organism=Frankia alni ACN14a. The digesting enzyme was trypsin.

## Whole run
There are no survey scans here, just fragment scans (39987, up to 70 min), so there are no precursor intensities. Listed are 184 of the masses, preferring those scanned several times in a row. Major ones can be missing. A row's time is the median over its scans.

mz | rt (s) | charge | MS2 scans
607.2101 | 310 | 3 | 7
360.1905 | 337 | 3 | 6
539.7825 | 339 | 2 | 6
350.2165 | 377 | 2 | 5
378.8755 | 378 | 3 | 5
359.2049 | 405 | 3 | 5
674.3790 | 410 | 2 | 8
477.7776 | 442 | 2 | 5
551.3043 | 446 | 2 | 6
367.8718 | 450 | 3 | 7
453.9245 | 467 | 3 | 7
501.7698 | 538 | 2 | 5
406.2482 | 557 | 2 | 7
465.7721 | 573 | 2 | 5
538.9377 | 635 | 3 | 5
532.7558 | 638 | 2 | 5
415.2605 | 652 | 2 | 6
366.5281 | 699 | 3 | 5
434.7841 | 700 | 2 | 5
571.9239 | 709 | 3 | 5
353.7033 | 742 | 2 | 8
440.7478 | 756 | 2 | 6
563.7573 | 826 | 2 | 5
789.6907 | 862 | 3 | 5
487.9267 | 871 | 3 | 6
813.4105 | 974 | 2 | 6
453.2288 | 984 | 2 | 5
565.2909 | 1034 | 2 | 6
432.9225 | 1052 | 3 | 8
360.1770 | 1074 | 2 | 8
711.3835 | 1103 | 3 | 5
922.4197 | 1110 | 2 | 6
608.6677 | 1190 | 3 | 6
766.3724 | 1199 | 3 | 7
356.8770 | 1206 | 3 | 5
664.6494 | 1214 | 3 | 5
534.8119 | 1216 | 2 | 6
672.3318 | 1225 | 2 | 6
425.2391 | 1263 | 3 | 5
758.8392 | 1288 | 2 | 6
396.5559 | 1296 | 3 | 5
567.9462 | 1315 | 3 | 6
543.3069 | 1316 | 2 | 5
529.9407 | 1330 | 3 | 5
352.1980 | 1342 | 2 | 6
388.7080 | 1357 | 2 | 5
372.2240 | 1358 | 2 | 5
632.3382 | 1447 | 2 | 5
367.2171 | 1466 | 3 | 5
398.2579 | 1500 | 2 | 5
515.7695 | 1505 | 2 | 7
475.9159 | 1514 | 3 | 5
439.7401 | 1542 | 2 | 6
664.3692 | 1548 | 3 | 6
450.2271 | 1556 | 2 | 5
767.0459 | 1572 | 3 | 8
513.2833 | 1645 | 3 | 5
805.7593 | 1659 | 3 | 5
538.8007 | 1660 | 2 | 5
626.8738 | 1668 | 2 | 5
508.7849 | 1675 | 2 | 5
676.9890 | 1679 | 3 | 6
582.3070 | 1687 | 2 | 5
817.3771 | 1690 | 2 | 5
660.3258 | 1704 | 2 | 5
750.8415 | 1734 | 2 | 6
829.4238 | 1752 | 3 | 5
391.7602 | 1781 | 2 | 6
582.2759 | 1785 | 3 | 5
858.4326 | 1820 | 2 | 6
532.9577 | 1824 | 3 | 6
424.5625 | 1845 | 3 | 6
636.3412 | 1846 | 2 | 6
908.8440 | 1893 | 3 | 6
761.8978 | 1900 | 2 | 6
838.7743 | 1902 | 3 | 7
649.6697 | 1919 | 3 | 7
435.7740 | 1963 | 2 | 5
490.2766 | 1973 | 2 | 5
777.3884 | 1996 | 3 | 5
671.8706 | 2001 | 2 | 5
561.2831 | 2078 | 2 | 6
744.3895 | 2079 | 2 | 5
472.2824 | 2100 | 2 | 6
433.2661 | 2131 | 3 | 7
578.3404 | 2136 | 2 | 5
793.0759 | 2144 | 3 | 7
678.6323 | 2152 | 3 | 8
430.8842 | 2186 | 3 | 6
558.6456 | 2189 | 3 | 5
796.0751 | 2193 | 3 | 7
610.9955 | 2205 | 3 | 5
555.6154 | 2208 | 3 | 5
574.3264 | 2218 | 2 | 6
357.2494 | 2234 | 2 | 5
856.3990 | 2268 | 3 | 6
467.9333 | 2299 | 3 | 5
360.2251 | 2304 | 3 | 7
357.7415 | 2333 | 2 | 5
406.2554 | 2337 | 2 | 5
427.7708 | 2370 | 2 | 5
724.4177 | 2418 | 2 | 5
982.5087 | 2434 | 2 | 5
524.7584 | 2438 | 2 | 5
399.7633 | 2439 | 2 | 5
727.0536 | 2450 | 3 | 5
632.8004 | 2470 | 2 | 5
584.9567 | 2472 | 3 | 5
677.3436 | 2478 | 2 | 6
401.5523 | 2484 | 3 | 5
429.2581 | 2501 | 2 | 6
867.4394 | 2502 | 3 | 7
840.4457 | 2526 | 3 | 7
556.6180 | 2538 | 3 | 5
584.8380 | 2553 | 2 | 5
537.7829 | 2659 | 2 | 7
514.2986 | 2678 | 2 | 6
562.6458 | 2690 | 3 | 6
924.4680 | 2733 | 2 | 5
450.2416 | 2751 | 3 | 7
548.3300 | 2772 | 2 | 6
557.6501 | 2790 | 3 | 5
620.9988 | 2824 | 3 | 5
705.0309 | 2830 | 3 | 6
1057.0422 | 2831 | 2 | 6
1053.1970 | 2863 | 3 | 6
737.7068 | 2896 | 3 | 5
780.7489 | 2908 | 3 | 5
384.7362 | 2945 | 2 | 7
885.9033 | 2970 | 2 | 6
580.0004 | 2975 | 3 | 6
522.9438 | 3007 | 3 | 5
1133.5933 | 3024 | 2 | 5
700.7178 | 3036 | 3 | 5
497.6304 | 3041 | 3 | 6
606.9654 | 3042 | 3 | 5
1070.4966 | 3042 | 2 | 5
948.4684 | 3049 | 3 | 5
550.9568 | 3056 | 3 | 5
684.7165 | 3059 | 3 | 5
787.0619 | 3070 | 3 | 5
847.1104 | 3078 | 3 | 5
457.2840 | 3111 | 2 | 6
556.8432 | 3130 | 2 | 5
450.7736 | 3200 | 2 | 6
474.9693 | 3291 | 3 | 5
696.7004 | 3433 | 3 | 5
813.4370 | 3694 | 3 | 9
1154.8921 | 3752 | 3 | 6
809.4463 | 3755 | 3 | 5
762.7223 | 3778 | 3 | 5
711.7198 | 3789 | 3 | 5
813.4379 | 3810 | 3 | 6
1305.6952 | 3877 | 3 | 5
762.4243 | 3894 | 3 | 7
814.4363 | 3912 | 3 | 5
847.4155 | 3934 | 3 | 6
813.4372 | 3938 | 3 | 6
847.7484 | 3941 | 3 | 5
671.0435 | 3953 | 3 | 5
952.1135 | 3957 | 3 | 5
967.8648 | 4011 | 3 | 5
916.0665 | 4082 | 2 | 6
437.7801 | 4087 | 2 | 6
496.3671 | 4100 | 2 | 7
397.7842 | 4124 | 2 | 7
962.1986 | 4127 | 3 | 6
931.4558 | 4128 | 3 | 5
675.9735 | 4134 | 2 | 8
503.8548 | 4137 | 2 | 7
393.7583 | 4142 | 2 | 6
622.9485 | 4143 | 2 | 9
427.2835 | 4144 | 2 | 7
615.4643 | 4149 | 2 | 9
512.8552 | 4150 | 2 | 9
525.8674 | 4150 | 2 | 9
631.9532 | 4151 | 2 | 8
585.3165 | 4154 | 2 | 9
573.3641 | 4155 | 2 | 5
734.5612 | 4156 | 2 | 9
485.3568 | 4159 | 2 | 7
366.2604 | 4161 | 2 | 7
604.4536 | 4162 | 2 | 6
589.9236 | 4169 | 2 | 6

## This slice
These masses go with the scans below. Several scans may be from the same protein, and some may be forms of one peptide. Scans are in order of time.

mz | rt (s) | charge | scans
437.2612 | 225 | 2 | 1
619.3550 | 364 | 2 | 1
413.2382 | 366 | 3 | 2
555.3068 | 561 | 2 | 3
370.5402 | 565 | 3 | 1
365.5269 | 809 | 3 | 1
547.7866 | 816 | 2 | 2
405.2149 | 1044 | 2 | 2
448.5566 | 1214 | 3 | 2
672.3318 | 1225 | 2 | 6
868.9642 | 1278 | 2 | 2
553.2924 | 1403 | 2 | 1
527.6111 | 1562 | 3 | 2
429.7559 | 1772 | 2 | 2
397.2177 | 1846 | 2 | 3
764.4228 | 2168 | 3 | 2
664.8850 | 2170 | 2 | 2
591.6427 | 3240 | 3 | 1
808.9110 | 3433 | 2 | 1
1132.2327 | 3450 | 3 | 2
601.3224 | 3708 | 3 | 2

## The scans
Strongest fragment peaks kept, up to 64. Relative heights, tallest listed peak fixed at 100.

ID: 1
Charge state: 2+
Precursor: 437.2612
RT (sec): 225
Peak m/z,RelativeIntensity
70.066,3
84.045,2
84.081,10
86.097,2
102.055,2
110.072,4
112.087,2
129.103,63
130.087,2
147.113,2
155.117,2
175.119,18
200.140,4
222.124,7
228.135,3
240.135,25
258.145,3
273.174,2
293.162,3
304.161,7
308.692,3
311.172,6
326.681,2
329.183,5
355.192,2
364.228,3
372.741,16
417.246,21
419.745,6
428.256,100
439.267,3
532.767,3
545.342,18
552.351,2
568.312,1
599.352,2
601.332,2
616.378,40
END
What each peak is: y1 +R 175.119 | y2 +E 304.161 | y3 +L 417.246 | y4 +K 545.342 | y4++ 273.174 | y5 +A 616.378 | y5++ 308.692 | y6++ +K 372.741 | b2 +EK 258.145 | b3 +A 329.183 | y5-NH3 599.352 | y6-NH3++ 364.228 | b2-H2O 240.135 | b3-H2O 311.172 | b4-H2O 439.267 | b5-H2O 552.351 | a1 102.055 | parent-H2O++ 428.256 | int(KA) 200.140 | imm E-H2O 84.045 | imm K-NH3 84.081 | imm L/I 86.097 | imm R-NH3 112.087
Assignment: EKAKLER (firm, 99%)

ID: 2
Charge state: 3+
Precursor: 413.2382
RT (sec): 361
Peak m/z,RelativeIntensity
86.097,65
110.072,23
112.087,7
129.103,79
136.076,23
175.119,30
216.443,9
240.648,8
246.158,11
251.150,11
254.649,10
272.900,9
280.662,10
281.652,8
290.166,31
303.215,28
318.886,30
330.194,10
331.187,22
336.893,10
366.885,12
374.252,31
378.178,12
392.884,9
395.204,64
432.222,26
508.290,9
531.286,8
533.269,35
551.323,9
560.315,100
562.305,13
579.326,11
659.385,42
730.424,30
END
What each peak is: y2 +RK 303.215 | y3 +A 374.252 | y5 +GE 560.315 | y5++ 280.662 | y6 +V 659.385 | y6++ 330.194 | y7 +A 730.424 | b3 +KEH 395.204 | b4 +I 508.290 | b4++ 254.649 | b5 +A 579.326 | b5++ 290.166 | y1-H2O 129.103 | b3-NH3 378.178 | b5-NH3 562.305 | b5-NH3++ 281.652 | b6-NH3++ 331.187 | int(HI) 251.150 | imm L/I 86.097 | imm H 110.072 | imm R-NH3 112.087
Assignment: KEHIAVGEARK (firm, 99%)

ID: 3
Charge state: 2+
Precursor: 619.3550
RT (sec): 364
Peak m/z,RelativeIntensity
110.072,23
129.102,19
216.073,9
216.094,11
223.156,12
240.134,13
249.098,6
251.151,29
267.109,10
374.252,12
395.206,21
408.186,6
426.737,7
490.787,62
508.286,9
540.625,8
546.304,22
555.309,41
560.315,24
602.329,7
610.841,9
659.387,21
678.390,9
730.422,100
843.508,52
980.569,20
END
The same neutral mass as scan 2, in a different charge state and at about the same time. Shared peaks include that scan's b3, b4, y3, y5, y6 and y7.
What each peak is: y3 +ARK 374.252 | y5 +GE 560.315 | y6 +V 659.387 | y7 +A 730.422 | y8 +I 843.508 | y9 +H 980.569 | y9++ 490.787 | y10++ +E 555.309 | b3 +KEH 395.206 | b4 +I 508.286 | b6 +AV 678.390 | b10++ 546.304 | y1-H2O 129.102 | b2-H2O 240.134 | parent-NH3++ 610.841 | int(HI-CO) 223.156 | int(EH-H2O) 249.098 | int(HI) 251.151 | int(EH) 267.109 | imm H 110.072
Assignment: KEHIAVGEARK (firm, 99%)

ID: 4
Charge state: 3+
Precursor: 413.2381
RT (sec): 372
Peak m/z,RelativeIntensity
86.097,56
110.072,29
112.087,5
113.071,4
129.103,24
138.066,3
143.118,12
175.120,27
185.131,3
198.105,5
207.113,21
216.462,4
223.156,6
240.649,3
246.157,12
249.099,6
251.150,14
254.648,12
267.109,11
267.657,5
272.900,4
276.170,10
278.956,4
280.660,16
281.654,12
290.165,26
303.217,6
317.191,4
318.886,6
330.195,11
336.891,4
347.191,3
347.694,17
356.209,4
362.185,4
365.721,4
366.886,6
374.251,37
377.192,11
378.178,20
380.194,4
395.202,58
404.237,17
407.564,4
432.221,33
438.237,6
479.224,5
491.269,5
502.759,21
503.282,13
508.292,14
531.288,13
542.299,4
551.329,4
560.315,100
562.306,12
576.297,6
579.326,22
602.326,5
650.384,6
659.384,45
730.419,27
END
Same precursor as scan 2 and at about the same time. Recurring here: that scan's b5++, y2, y3, y5, y5++, y6, y6++ and y7.
What each peak is: y2 +RK 303.217 | y3 +A 374.251 | y5 +GE 560.315 | y5++ 280.660 | y6 +V 659.384 | y6++ 330.195 | y7 +A 730.419 | b3 +KEH 395.202 | b3++ 198.105 | b4 +I 508.292 | b4++ 254.648 | b5 +A 579.326 | b5++ 290.165 | y1-H2O 129.103 | y5-H2O 542.299 | b3-H2O 377.192 | b3-NH3 378.178 | b5-NH3 562.306 | b5-NH3++ 281.654 | a5 551.329 | parent-NH3+++ 407.564 | int(HI-CO) 223.156 | int(EH-H2O) 249.099 | int(HI) 251.150 | int(EH) 267.109 | int(EHI-H2O) 362.185 | int(EHI) 380.194 | imm L/I 86.097 | imm H 110.072 | imm R-NH3 112.087
Assignment: KEHIAVGEARK (firm, 99%)

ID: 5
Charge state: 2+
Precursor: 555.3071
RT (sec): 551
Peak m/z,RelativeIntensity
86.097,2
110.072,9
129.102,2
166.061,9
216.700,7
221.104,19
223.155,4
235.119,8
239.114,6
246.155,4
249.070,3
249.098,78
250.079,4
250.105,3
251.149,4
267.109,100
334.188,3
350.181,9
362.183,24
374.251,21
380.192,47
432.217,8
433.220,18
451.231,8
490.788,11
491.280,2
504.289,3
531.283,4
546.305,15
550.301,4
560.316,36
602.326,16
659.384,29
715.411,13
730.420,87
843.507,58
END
Compared with scan 4, this peptide measures about 128.09 Da lighter. The peaks in common include scan 4's y3, y5, y6 and y7. Moved by the same mass: that scan's b3 to 267.109 (b2 here), b4 to 380.192 (b3 here), b5 to 451.231 (b4 here).
What each peak is: y3 +ARK 374.251 | y5 +GE 560.316 | y6 +V 659.384 | y7 +A 730.420 | y8 +I 843.507 | y9++ +H 490.788 | b2 +EH 267.109 | b3 +I 380.192 | b4 +A 451.231 | b5 +V 550.301 | y1-H2O 129.102 | b2-H2O 249.098 | b3-H2O 362.183 | b4-H2O 433.220 | a2 239.114 | parent-H2O++ 546.305 | int(HI-CO) 223.155 | int(HI) 251.149 | imm L/I 86.097 | imm H 110.072
Assignment: EHIAVGEARK (firm, 99%)

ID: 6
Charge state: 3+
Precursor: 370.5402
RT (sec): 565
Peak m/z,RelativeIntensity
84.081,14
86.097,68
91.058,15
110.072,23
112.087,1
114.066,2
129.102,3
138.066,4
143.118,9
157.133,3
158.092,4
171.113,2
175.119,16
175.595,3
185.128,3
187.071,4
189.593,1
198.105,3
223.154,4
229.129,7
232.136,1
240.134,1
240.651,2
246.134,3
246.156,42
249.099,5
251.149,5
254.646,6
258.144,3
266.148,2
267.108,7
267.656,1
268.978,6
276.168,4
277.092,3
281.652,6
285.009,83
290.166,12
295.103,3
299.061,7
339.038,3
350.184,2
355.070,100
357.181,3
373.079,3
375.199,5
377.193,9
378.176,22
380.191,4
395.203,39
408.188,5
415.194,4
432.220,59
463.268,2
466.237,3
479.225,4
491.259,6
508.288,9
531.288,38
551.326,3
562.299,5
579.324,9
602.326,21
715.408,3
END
Against scan 4, this peptide measures about 128.09 Da lighter. Shared peaks include scan 4's b3, b3++, b4, b4++, b5 and b5++. Moved by the same mass, divided by the ion's charge: scan 4's y2 to 175.119 (y1 here), y3 to 246.156 (y2 here), y5 to 432.220 (y4 here), y6 to 531.288 (y5 here), y6++ to 266.148 (y5++ here).
What each peak is: y1 +R 175.119 | y2 +A 246.156 | y3 +E 375.199 | y4 +G 432.220 | y5 +V 531.288 | y5++ 266.148 | y6 +A 602.326 | y7 +I 715.408 | y9++ +EH 491.259 | b2 +KE 258.144 | b3 +H 395.203 | b3++ 198.105 | b4 +I 508.288 | b4++ 254.646 | b5 +A 579.324 | b5++ 290.166 | y1-NH3 158.092 | y2-NH3 229.129 | y4-NH3 415.194 | b2-H2O 240.134 | b3-H2O 377.193 | b3-NH3 378.176 | b3-NH3++ 189.593 | b4-NH3++ 246.134 | b5-NH3 562.299 | b5-NH3++ 281.652 | a5 551.326 | int(AV-CO) 143.118 | int(IA-CO) 157.133 | int(AV) 171.113 | int(IA) 185.128 | int(GE) 187.071 | int(HI-CO) 223.154 | int(EH-H2O) 249.099 | int(HI) 251.149 | int(EH) 267.108 | int(EHI) 380.191 | imm K-NH3 84.081 | imm L/I 86.097 | imm H 110.072 | imm R-NH3 112.087
Assignment: KEHIAVGEAR (firm, 99%)

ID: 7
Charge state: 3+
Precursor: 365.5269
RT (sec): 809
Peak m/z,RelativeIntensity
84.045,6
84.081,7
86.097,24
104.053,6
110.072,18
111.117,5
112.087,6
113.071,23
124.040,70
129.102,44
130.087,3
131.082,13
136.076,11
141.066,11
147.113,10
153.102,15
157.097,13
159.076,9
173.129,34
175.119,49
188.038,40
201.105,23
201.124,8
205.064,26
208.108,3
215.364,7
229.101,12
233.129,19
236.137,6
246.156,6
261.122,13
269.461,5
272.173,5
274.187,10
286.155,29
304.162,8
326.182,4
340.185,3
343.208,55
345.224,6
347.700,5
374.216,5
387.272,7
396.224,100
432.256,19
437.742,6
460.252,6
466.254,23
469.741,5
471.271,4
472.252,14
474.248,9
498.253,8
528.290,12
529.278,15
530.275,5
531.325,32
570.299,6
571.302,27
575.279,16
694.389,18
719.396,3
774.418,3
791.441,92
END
What each peak is: y1 +R 175.119 | y2 +E 304.162 | y3 +K 432.256 | y4 +V 531.325 | y5 +Y 694.389 | y5++ 347.700 | y6 +P 791.441 | y6++ 396.224 | y7++ +M[+15.9949] 469.741 | y8++ +G 498.253 | b2 +VG 157.097 | y2-H2O 286.155 | y6-NH3 774.418 | y7-CH4SO++ 437.742 | y8-CH4SO++ 466.254 | a2 129.102 | imm E-H2O 84.045 | imm K-NH3 84.081 | imm M 104.053 | imm R-NH3 112.087 | imm Y 136.076
Assignment: VGM[+15.9949]PYVKER (firm, 99%)

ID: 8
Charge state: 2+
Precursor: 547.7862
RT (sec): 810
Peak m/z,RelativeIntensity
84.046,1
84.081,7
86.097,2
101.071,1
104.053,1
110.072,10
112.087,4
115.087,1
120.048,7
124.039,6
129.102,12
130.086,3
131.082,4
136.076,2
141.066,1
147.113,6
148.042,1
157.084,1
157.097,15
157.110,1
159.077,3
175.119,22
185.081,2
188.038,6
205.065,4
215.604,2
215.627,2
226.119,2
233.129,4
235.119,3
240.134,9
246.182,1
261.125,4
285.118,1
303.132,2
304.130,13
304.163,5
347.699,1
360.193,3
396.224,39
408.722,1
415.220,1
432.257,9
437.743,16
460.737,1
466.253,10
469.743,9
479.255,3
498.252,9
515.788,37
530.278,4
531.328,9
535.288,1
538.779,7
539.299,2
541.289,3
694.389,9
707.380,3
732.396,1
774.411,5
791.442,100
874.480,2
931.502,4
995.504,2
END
Same neutral mass as scan 7, in a different charge state and at about the same time. The peaks in common include scan 7's y3, y4, y5, y5++, y6, y6++, y7++ and y8++.
What each peak is: y1 +R 175.119 | y2 +E 304.163 | y3 +K 432.257 | y4 +V 531.328 | y5 +Y 694.389 | y5++ 347.699 | y6 +P 791.442 | y6++ 396.224 | y7++ +M[+15.9949] 469.743 | y8 +G 995.504 | y8++ 498.252 | b2 +VG 157.097 | b3 +M[+15.9949] 304.130 | b8++ 460.737 | y1-H2O 157.110 | y6-NH3 774.411 | y7-CH4SO 874.480 | y7-CH4SO++ 437.743 | y8-CH4SO 931.502 | y8-CH4SO++ 466.253 | b3-CH4SO 240.134 | a2 129.102 | parent-CH4SO++ 515.788 | parent-H2O++ 538.779 | int(GM[+15.9949]) 205.065 | int(PY-CO) 233.129 | int(PY) 261.125 | int(PYV) 360.193 | imm E-H2O 84.046 | imm K-NH3 84.081 | imm M 104.053 | imm R-NH3 112.087 | imm Y 136.076
Assignment: VGM[+15.9949]PYVKER (firm, 99%)

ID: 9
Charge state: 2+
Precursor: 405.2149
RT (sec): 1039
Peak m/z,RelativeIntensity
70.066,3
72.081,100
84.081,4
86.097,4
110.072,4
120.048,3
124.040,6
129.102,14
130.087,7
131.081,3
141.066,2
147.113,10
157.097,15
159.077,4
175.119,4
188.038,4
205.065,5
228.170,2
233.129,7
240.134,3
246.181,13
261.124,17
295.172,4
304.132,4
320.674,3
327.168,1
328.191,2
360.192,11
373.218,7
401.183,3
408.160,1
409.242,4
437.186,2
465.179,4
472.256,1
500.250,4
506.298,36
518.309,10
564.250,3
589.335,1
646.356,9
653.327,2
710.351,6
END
Compared with scan 8, this peptide measures about 285.14 Da lighter. The peaks in common include that scan's b2 and b3. Shifted by that mass, divided by the ion's charge: that scan's y3 to 147.113 (y1 here), y4 to 246.181 (y2 here), y5 to 409.242 (y3 here), y6 to 506.298 (y4 here), y7++ to 327.168 (y5++ here).
What each peak is: y1 +K 147.113 | y2 +V 246.181 | y3 +Y 409.242 | y4 +P 506.298 | y5 +M[+15.9949] 653.327 | y5++ 327.168 | y6 +G 710.351 | b2 +VG 157.097 | b3 +M[+15.9949] 304.132 | b4 +P 401.183 | b5 +Y 564.250 | y1-NH3 130.087 | y2-H2O 228.170 | y5-CH4SO 589.335 | y5-CH4SO++ 295.172 | y6-CH4SO 646.356 | b3-CH4SO 240.134 | b5-CH4SO 500.250 | a2 129.102 | parent-CH4SO++ 373.218 | int(GM[+15.9949]) 205.065 | int(PY-CO) 233.129 | int(PY) 261.124 | int(PYV) 360.192 | int(M[+15.9949]PY) 408.160 | int(GM[+15.9949]PY) 465.179 | imm P 70.066 | imm V 72.081 | imm K-NH3 84.081
Assignment: VGM[+15.9949]PYVK (firm, 99%)

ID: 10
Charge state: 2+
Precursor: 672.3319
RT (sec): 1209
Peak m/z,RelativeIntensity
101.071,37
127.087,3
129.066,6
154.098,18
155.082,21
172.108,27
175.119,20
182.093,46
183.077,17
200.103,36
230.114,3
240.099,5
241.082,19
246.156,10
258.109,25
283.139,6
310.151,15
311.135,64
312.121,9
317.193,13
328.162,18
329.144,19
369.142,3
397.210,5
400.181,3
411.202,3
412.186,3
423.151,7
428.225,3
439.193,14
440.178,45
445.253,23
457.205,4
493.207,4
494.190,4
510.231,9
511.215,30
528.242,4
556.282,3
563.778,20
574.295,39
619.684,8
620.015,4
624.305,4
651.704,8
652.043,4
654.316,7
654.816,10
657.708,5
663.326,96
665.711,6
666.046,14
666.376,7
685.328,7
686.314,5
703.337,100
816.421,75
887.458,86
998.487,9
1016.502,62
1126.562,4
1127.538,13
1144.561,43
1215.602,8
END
What each peak is: y1 +R 175.119 | y2 +A 246.156 | y3 +A 317.193 | y4 +Q 445.253 | y5 +E 574.295 | y6 +E 703.337 | y7 +I 816.421 | y8 +A 887.458 | y9 +E 1016.502 | y10 +Q 1144.561 | y11 +A 1215.602 | b2 +QA 200.103 | b3 +Q 328.162 | b4 +E 457.205 | b5 +A 528.242 | y4-NH3 428.225 | y5-H2O 556.282 | y6-H2O 685.328 | y6-NH3 686.314 | y9-H2O 998.487 | y10-NH3 1127.538 | y10-H2O++ 563.778 | b2-H2O 182.093 | b2-NH3 183.077 | b3-H2O 310.151 | b3-NH3 311.135 | b4-H2O 439.193 | b4-NH3 440.178 | b5-H2O 510.231 | b5-NH3 511.215 | b6-NH3 624.305 | a1 101.071 | a2 172.108 | parent-H2O++ 663.326 | int(QE-CO) 230.114 | int(QE-H2O) 240.099 | int(QE) 258.109 | int(AQE) 329.144 | int(AQEA) 400.181
Assignment: QAQEAIEEQAAR (firm, 99%)

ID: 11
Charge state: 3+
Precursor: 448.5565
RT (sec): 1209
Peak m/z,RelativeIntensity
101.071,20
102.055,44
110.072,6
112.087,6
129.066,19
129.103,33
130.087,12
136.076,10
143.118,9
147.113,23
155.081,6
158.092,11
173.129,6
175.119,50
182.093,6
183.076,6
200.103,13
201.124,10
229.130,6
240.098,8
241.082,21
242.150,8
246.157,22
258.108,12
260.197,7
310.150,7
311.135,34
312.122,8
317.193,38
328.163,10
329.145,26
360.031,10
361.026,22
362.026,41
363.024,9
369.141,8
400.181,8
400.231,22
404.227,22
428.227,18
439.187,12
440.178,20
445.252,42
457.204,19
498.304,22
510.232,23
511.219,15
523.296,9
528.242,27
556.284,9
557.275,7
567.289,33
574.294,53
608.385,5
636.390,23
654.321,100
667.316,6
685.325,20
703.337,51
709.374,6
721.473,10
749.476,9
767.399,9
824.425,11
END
The same neutral mass as scan 10, at another charge and at about the same time. Recurring here: scan 10's b4, b5, y1, y2, y3, y4, y5 and y6.
What each peak is: y1 +R 175.119 | y2 +A 246.157 | y3 +A 317.193 | y4 +Q 445.252 | y5 +E 574.294 | y6 +E 703.337 | b2 +QA 200.103 | b3 +Q 328.163 | b4 +E 457.204 | b5 +A 528.242 | y1-NH3 158.092 | y2-NH3 229.130 | y4-NH3 428.227 | y5-H2O 556.284 | y6-H2O 685.325 | b2-H2O 182.093 | b2-NH3 183.076 | b3-H2O 310.150 | b3-NH3 311.135 | b4-NH3 440.178 | b5-H2O 510.232 | b5-NH3 511.219 | a1 101.071 | int(QE-H2O) 240.098 | int(QE) 258.108 | int(AQE) 329.145 | int(AQEA) 400.181 | imm E 102.055 | imm R-NH3 112.087
Assignment: QAQEAIEEQAAR (firm, 99%)

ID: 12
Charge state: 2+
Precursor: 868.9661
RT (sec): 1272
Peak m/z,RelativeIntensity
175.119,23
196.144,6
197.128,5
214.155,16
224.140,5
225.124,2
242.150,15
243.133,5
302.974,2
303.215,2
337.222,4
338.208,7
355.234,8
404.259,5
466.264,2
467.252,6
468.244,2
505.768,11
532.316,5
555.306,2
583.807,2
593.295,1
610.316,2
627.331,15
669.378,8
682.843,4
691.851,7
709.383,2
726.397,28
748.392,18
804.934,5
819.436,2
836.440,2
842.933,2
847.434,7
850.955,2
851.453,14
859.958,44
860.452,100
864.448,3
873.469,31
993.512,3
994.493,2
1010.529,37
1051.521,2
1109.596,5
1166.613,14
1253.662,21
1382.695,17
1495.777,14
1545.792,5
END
What each peak is: y1 +R 175.119 | y2 +K 303.215 | y3 +T 404.259 | y4 +Q 532.316 | y5 +H 669.378 | y6 +G 726.397 | y7 +F 873.469 | y8 +H 1010.529 | y8++ 505.768 | y9 +V 1109.596 | y9++ 555.306 | y10 +G 1166.613 | y10++ 583.807 | y11 +S 1253.662 | y11++ 627.331 | y12 +E 1382.695 | y12++ 691.851 | y13 +L 1495.777 | y13++ 748.392 | y14++ +L 804.934 | b2 +QL 242.150 | b3 +L 355.234 | b8 864.448 | y12-H2O++ 682.843 | b2-H2O 224.140 | b2-NH3 225.124 | b3-H2O 337.222 | b3-NH3 338.208 | b4-H2O 466.264 | b4-NH3 467.252 | b6-H2O 610.316 | b7-H2O 709.383 | b8-NH3 847.434 | b9-H2O 993.512 | b9-NH3 994.493 | b10-NH3 1051.521 | b14-NH3 1545.792 | a2 214.155 | parent-H2O++ 859.958 | parent-NH3++ 860.452 | int(LE) 243.133
Assignment: QLLESGVHFGHQTKR (firm, 99%)

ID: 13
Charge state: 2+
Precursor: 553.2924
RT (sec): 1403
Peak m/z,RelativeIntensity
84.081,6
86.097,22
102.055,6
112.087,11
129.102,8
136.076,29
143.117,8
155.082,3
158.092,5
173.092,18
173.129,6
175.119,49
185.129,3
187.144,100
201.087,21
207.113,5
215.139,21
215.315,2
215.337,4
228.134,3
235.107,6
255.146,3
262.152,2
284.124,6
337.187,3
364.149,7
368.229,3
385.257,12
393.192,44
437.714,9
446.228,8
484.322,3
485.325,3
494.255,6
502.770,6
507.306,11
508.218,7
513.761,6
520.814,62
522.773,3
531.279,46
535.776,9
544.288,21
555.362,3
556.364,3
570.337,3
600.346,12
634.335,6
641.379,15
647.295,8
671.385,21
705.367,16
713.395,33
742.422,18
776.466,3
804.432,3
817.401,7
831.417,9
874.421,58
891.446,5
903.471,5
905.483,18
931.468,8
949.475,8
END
What each peak is: y1 +R 175.119 | y2 +S 262.152 | y3 +M 393.192 | y4 +D 508.218 | y8 891.446 | y8++ 446.228 | y9++ +L 502.770 | b2 +TL 215.139 | b7 713.395 | b9 +MS 931.468 | y1-NH3 158.092 | y5-NH3 647.295 | y7-NH3 817.401 | y8-NH3 874.421 | y8-NH3++ 437.714 | y9-NH3++ 494.255 | a2 187.144 | a9 903.471 | parent-H2O++ 544.288 | int(LGG) 228.134 | imm L/I 86.097 | imm R-NH3 112.087
Assignment: TLGGIRDMSR (firm, 99%)
Probable second peptide in the scan: AEYAASQPLR, 2+, precursor 553.29. Ions: b2 201.087 | b3 364.149 | y3 385.257 | y5 600.346 | y6 671.385 | y7 742.422 | y8 905.483

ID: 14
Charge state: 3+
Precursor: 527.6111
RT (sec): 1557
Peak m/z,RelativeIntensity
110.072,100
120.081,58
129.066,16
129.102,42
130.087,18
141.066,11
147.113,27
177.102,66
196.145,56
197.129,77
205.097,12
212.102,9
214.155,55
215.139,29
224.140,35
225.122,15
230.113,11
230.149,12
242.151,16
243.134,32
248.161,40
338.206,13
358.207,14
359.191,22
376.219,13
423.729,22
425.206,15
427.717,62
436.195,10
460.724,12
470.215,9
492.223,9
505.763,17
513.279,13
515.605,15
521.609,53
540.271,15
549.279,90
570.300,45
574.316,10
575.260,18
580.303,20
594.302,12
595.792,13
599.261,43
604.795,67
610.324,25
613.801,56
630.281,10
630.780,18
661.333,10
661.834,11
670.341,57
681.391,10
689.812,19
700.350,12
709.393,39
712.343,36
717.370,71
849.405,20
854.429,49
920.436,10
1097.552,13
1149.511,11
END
Compared with scan 12, this peptide measures about 156.11 Da lighter. Shared peaks include that scan's b2. Moved by the same mass: scan 12's y2 to 147.113 (y1 here), y3 to 248.161 (y2 here), y4 to 376.219 (y3 here), y5 to 513.279 (y4 here), y6 to 570.300 (y5 here).
What each peak is: y1 +K 147.113 | y2 +T 248.161 | y3 +Q 376.219 | y4 +H 513.279 | y5 +G 570.300 | y6 +F 717.370 | y6++ 359.191 | y7 +H 854.429 | y7++ 427.717 | y9++ +GV 505.763 | y10 +S 1097.552 | y10++ 549.279 | y11++ +E 613.801 | y12++ +L 670.341 | b2 +QL 242.151 | y1-H2O 129.102 | y1-NH3 130.087 | y2-H2O 230.149 | y3-H2O 358.207 | y10-H2O++ 540.271 | y11-H2O++ 604.795 | y12-H2O++ 661.333 | y12-NH3++ 661.834 | b2-H2O 224.140 | b2-NH3 225.122 | b3-NH3 338.206 | b6-H2O 610.324 | b7-H2O 709.393 | b8-H2O++ 423.729 | b11-H2O++ 594.302 | a2 214.155 | parent-H2O+++ 521.609 | int(QT-H2O) 212.102 | int(LE-CO) 215.139 | int(QT) 230.113 | int(LE) 243.134 | int(FGHQ) 470.215 | imm H 110.072 | imm F 120.081
Assignment: QLLESGVHFGHQTK (firm, 99%)
Probable second peptide in the scan: GFTQNDAHIYC[+57.0215]TR, 3+, precursor 528.24. Ions: b2 205.097 | y3 436.195 | y4 599.261 | y5 712.343 | y6 849.405 | y9 1149.511

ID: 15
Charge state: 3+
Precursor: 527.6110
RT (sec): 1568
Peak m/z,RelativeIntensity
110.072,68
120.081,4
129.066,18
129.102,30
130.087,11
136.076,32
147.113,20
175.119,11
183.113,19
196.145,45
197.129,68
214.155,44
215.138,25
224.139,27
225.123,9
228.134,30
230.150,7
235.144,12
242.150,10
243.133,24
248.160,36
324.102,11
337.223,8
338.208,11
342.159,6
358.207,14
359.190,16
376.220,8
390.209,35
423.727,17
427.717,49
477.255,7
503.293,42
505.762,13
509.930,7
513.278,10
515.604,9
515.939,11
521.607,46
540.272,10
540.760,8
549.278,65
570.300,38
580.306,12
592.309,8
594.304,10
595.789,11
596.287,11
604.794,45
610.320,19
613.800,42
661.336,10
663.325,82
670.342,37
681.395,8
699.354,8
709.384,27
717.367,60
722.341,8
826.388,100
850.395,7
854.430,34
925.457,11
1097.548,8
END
The same precursor as scan 14 and at about the same time. Shared peaks include that scan's y6++, y7, y7++, y9++, y10, y10++, y11++ and y12++.
What each peak is: y1 +K 147.113 | y2 +T 248.160 | y3 +Q 376.220 | y4 +H 513.278 | y5 +G 570.300 | y6 +F 717.367 | y6++ 359.190 | y7 +H 854.430 | y7++ 427.717 | y8++ +V 477.255 | y9++ +G 505.762 | y10 +S 1097.548 | y10++ 549.278 | y11++ +E 613.800 | y12++ +L 670.342 | b2 +QL 242.150 | y1-H2O 129.102 | y1-NH3 130.087 | y2-H2O 230.150 | y3-H2O 358.207 | y6-H2O 699.354 | y10-H2O++ 540.272 | y10-NH3++ 540.760 | y11-H2O++ 604.794 | y12-H2O++ 661.336 | b2-H2O 224.139 | b2-NH3 225.123 | b3-H2O 337.223 | b3-NH3 338.208 | b6-H2O 610.320 | b7-H2O 709.384 | b8-H2O++ 423.727 | b11-H2O++ 594.304 | a2 214.155 | parent-H2O+++ 521.607 | int(LE-CO) 215.138 | int(LE) 243.133 | int(HFG) 342.159 | imm H 110.072 | imm F 120.081
Assignment: QLLESGVHFGHQTK (firm, 99%)

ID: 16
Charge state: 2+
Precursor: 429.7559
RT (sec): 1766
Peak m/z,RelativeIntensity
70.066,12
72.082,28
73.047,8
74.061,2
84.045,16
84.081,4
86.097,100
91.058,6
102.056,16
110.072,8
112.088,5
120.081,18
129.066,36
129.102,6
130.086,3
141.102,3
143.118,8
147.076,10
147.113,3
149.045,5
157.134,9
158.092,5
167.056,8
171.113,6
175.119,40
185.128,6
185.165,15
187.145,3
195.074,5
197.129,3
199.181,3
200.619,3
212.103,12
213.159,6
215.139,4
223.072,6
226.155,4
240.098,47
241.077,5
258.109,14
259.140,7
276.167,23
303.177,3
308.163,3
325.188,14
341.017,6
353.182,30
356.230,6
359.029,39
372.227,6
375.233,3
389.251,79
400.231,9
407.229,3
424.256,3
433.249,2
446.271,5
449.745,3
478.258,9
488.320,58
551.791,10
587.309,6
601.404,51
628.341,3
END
What each peak is: y1 +R 175.119 | y2 +T 276.167 | y3 +L 389.251 | y4 +V 488.320 | y5 +L 601.404 | b2 +EQ 258.109 | y1-NH3 158.092 | y2-NH3 259.140 | y3-NH3 372.227 | y6-H2O++ 356.230 | b2-H2O 240.098 | b3-H2O 353.182 | a1 102.056 | int(LV-CO) 185.165 | int(LT-CO) 187.145 | int(LT-H2O) 197.129 | int(LV) 213.159 | int(LT) 215.139 | imm V 72.082 | imm T 74.061 | imm E-H2O 84.045 | imm L/I 86.097 | imm R-NH3 112.088
Assignment: EQLVLTR (firm, 99%)

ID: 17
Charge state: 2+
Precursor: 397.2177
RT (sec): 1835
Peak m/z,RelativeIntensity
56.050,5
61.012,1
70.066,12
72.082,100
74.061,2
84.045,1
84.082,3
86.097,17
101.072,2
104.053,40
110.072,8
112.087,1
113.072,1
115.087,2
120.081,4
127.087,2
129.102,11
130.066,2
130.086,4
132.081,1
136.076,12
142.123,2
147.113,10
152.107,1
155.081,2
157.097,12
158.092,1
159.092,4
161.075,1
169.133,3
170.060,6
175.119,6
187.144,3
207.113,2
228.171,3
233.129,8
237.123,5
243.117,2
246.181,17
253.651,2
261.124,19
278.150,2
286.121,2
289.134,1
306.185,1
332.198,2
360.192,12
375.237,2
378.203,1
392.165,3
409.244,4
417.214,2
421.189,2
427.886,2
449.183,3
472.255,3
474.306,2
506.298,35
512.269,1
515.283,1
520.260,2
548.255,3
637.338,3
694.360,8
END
Against scan 9, the neutral mass is about 15.99 Da lighter. Recurring here: scan 9's b2, y1, y2, y3 and y4. Moved by the same mass: scan 9's b5 to 548.255, y5 to 637.338, y6 to 694.360.
What each peak is: y1 +K 147.113 | y2 +V 246.181 | y3 +Y 409.244 | y4 +P 506.298 | y4++ 253.651 | y5 +M 637.338 | y6 +G 694.360 | b2 +VG 157.097 | b5 +MPY 548.255 | y1-NH3 130.086 | y2-H2O 228.171 | a2 129.102 | a5 520.260 | int(PY-CO) 233.129 | int(PY) 261.124 | int(GMP) 286.121 | int(PYV) 360.192 | int(MPY) 392.165 | int(GMPY) 449.183 | imm P 70.066 | imm V 72.082 | imm K-NH3 84.082 | imm M 104.053 | imm Y 136.076
Assignment: VGMPYVK (firm, 99%)

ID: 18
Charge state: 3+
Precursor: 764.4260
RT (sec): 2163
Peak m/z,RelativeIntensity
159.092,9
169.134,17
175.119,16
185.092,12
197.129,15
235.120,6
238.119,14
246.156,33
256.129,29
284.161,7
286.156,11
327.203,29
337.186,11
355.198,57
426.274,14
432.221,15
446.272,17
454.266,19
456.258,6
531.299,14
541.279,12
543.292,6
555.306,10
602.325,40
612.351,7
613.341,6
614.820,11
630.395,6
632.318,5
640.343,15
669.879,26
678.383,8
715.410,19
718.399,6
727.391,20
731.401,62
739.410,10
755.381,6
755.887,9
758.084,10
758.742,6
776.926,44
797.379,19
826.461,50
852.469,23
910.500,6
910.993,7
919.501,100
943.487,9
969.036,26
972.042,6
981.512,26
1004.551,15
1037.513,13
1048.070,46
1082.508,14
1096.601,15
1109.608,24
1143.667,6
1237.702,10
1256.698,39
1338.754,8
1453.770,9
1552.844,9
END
Compared with scan 6, the neutral mass is about 1181.66 Da heavier. Shared peaks include that scan's y1, y2, y4, y6 and y7.
What each peak is: y1 +R 175.119 | y2 +A 246.156 | y4 +GE 432.221 | y6 +AV 602.325 | y7 +I 715.410 | y8 +H 852.469 | y9 +E 981.512 | y10 +K 1109.608 | y10++ 555.306 | y11 +K 1237.702 | y12 +T 1338.754 | y12++ 669.879 | y13 +D 1453.770 | y13++ 727.391 | y14 +V 1552.844 | y14++ 776.926 | y15++ +V 826.461 | y16++ +W 919.501 | y17++ +V 969.036 | y18++ +A 1004.551 | y19++ +S 1048.070 | y20++ +P 1096.601 | y20+++ 731.401 | b2 +VP 197.129 | b3 +S 284.161 | b4 +A 355.198 | b5 +V 454.266 | b6 +W 640.343 | b7 +V 739.410 | y16-H2O++ 910.500 | y16-NH3++ 910.993 | b4-H2O 337.186 | a2 169.134 | a4 327.203 | a5 426.274 | a6 612.351 | parent-NH3+++ 758.742 | int(PS) 185.092 | int(PSA-H2O) 238.119 | int(PSA) 256.129 | int(VW) 286.156 | int(AVWV) 456.258 | int(PSAVW) 541.279 | imm W 159.092
Assignment: VPSAVWVVDTKKEHIAVGEAR (good, 90%)

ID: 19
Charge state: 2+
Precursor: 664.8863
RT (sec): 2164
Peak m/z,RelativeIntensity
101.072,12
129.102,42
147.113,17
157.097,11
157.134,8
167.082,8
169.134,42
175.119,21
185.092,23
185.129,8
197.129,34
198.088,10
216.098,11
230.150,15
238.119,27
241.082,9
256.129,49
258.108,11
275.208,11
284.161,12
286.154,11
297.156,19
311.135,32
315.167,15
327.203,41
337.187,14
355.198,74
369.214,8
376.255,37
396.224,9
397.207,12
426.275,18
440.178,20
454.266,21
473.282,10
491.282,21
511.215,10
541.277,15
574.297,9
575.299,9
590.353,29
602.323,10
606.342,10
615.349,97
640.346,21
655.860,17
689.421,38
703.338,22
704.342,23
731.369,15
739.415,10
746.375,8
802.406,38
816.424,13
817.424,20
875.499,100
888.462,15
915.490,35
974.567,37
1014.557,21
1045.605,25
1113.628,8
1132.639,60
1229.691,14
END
Compared with scan 18, this peptide measures about 962.50 Da lighter. The peaks in common include that scan's b2, b3, b4, b5, b6 and b7. Shifted by that mass: scan 18's y10 to 147.113 (y1 here), y11 to 275.208 (y2 here), y12 to 376.255 (y3 here), y13 to 491.282 (y4 here), y14 to 590.353 (y5 here).
What each peak is: y1 +K 147.113 | y2 +K 275.208 | y3 +T 376.255 | y4 +D 491.282 | y5 +V 590.353 | y6 +V 689.421 | y7 +W 875.499 | y8 +V 974.567 | y9 +A 1045.605 | y10 +S 1132.639 | y11 +P 1229.691 | y11++ 615.349 | b2 +VP 197.129 | b3 +S 284.161 | b4 +A 355.198 | b5 +V 454.266 | b6 +W 640.346 | b7 +V 739.415 | y1-H2O 129.102 | y11-H2O++ 606.342 | b4-H2O 337.187 | a2 169.134 | a4 327.203 | int(PS-CO) 157.097 | int(PS-H2O) 167.082 | int(PS) 185.092 | int(TK) 230.150 | int(PSA-H2O) 238.119 | int(PSA) 256.129 | int(VW) 286.154 | int(PSAVW) 541.277
Assignment: VPSAVWVVDTKK (good, 90%)

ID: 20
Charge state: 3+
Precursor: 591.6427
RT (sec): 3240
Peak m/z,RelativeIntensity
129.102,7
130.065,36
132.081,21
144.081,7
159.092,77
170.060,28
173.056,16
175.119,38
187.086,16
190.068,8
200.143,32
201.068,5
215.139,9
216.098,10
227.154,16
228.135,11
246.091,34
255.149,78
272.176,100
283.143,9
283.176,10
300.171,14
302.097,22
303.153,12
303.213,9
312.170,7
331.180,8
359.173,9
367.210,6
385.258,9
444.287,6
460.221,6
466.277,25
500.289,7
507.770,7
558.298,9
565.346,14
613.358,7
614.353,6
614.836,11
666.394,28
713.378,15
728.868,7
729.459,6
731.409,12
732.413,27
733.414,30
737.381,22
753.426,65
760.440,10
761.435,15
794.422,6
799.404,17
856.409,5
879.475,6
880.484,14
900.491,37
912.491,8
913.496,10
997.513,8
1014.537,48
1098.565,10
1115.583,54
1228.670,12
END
What each peak is: y1 +R 175.119 | y2 +K 303.213 | y3 +Y 466.277 | y4 +V 565.346 | y4++ 283.176 | y5 +T 666.394 | y6 +S 753.426 | y7 +F 900.491 | y8 +N 1014.537 | y8++ 507.770 | y9 +T 1115.583 | y9++ 558.298 | y10 +L 1228.670 | y10++ 614.836 | y13++ +GGM 737.381 | b2 +WL 300.171 | y8-NH3 997.513 | y9-NH3 1098.565 | y13-NH3++ 728.868 | b8-NH3 856.409 | a2 272.176 | int(LT) 215.139 | int(TN) 216.098 | int(LGG) 228.135 | int(GGM) 246.091 | int(LGGM) 359.173 | int(MLTN) 460.221 | imm W 159.092
Assignment: WLGGMLTNFSTVYKR (firm, 99%)
Probable second peptide in the scan: RLTGANADLVFLDLPR, 3+, precursor 591.00. Ions: y3 385.258 | y6 760.440 | b8 799.404 | b9 912.491

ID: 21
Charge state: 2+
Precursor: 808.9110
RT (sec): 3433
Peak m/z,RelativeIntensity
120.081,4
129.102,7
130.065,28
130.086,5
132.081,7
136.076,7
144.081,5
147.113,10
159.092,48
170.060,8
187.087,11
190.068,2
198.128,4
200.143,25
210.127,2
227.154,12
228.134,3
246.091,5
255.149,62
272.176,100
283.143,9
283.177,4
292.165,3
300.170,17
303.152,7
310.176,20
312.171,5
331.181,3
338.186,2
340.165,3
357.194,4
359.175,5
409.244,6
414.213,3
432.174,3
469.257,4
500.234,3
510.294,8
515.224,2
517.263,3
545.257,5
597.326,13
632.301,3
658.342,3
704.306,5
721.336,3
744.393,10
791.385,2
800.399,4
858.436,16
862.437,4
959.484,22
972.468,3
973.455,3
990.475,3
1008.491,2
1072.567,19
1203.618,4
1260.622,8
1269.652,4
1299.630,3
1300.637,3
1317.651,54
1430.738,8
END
Compared with scan 20, this peptide measures about 156.10 Da lighter. Recurring here: scan 20's b2. Shifted by that mass: that scan's y2 to 147.113 (y1 here), y3 to 310.176 (y2 here), y4 to 409.244 (y3 here), y5 to 510.294 (y4 here), y6 to 597.326 (y5 here).
What each peak is: y1 +K 147.113 | y2 +Y 310.176 | y3 +V 409.244 | y4 +T 510.294 | y5 +S 597.326 | y6 +F 744.393 | y7 +N 858.436 | y8 +T 959.484 | y9 +L 1072.567 | y10 +M 1203.618 | y11 +G 1260.622 | y12 +G 1317.651 | y13 +L 1430.738 | b2 +WL 300.170 | b3 +G 357.194 | b4 +G 414.213 | b5 +M 545.257 | b6 +L 658.342 | y1-H2O 129.102 | y1-NH3 130.086 | y2-H2O 292.165 | y12-H2O 1299.630 | y12-NH3 1300.637 | a2 272.176 | a5 517.263 | parent-NH3++ 800.399 | int(LGG) 228.134 | int(GGM) 246.091 | int(LGGM) 359.175 | imm F 120.081 | imm Y 136.076 | imm W 159.092
Assignment: WLGGMLTNFSTVYK (firm, 99%)

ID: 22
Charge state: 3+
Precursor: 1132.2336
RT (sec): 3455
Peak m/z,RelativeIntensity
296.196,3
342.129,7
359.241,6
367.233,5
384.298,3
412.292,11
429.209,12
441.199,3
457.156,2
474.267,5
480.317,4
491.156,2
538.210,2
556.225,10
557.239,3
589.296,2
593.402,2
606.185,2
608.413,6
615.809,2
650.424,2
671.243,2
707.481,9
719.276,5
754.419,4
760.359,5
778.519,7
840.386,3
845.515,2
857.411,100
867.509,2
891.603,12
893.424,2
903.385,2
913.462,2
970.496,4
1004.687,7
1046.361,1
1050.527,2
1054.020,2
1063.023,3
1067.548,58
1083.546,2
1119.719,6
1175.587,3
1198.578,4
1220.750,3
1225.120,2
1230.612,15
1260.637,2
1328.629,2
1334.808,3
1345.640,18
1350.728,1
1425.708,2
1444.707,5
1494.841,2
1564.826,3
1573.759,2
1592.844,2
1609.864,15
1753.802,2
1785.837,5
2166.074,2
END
What each peak is: y3 +AIR 359.241 | y4 +D 474.267 | y5 +D 589.296 | y7 +GN 760.359 | y8 +P 857.411 | y8++ 429.209 | y9 +I 970.496 | y10 +P 1067.548 | y11 +Y 1230.612 | y11++ 615.809 | y12 +D 1345.640 | y13 +V 1444.707 | y14 +E 1573.759 | y16 +PD 1785.837 | y16++ 893.424 | b4 412.292 | b6 +PV 608.413 | b7 +V 707.481 | b8 +A 778.519 | b9 +I 891.603 | b10 +L 1004.687 | b11 +D 1119.719 | b13 +TN 1334.808 | b14 +C[+57.0215] 1494.841 | b15 +D 1609.864 | y8-NH3 840.386 | y10-NH3 1050.527 | b6-NH3++ 296.196 | b15-NH3 1592.844 | b23-H2O++ 1260.637 | a4 384.298 | int(PDE) 342.129 | int(GIPV) 367.233 | int(PDEV) 441.199 | int(DPDE) 457.156 | int(PVVAI) 480.317 | int(DTNC[+57.0215]) 491.156 | int(PDEVD) 556.225 | int(PVVAIL) 593.402
Assignment: KLGIPVVAILDTNC[+57.0215]DPDEVDYPIPGNDDAIR (firm, 99%)

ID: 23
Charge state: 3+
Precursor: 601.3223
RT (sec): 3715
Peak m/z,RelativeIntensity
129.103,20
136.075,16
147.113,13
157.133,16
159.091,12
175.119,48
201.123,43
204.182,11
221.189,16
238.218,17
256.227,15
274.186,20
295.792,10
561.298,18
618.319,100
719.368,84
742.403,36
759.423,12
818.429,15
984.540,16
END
What each peak is: y1 +R 175.119 | y2 +V 274.186 | y5 +GTE 561.298 | y6 +G 618.319 | y7 +T 719.368 | y8 +V 818.429 | b6 742.403 | b8 +IE 984.540 | int(VT) 201.123
Assignment: LKELEEIEVTGGTEVR (good, 90%)

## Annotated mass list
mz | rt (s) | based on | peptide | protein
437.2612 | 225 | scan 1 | EKAKLER | rpsB
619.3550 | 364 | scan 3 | KEHIAVGEARK | rpsB
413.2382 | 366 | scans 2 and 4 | KEHIAVGEARK | rpsB
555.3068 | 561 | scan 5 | EHIAVGEARK | rpsB
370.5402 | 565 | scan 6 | KEHIAVGEAR | rpsB
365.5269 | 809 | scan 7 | VGM[+15.9949]PYVKER | rpsB
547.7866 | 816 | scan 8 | VGM[+15.9949]PYVKER | rpsB
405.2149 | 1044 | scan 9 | VGM[+15.9949]PYVK | rpsB
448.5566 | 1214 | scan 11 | QAQEAIEEQAAR | rpsB
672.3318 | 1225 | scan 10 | QAQEAIEEQAAR | rpsB
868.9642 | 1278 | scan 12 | QLLESGVHFGHQTKR | rpsB
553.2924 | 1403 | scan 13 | TLGGIRDMSR | rpsB
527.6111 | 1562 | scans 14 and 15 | QLLESGVHFGHQTK | rpsB
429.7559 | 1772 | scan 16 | EQLVLTR | rpsB
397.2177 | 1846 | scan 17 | VGMPYVK | rpsB
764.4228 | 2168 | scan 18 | VPSAVWVVDTKKEHIAVGEAR | rpsB
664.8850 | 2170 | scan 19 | VPSAVWVVDTKK | rpsB
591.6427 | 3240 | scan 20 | WLGGMLTNFSTVYKR | rpsB
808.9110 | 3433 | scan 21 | WLGGMLTNFSTVYK | rpsB
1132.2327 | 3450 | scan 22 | KLGIPVVAILDTNC[+57.0215]DPDEVDYPIPGNDDAIR | rpsB
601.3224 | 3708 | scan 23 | LKELEEIEVTGGTEVR | rpsB

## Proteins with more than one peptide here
- Scans 1, 2, 3, 4, 5, 6, 7, 8, 9, 10, 11, 12, 13, 14, 15, 16, 17, 18, 19, 20, 21, 22 and 23: 17 peptides of Small ribosomal subunit protein uS2 (rpsB, Q0RDQ4). These scans cover residues 8-22, 75-110, 114-129 and 133-208 of its 291 residues.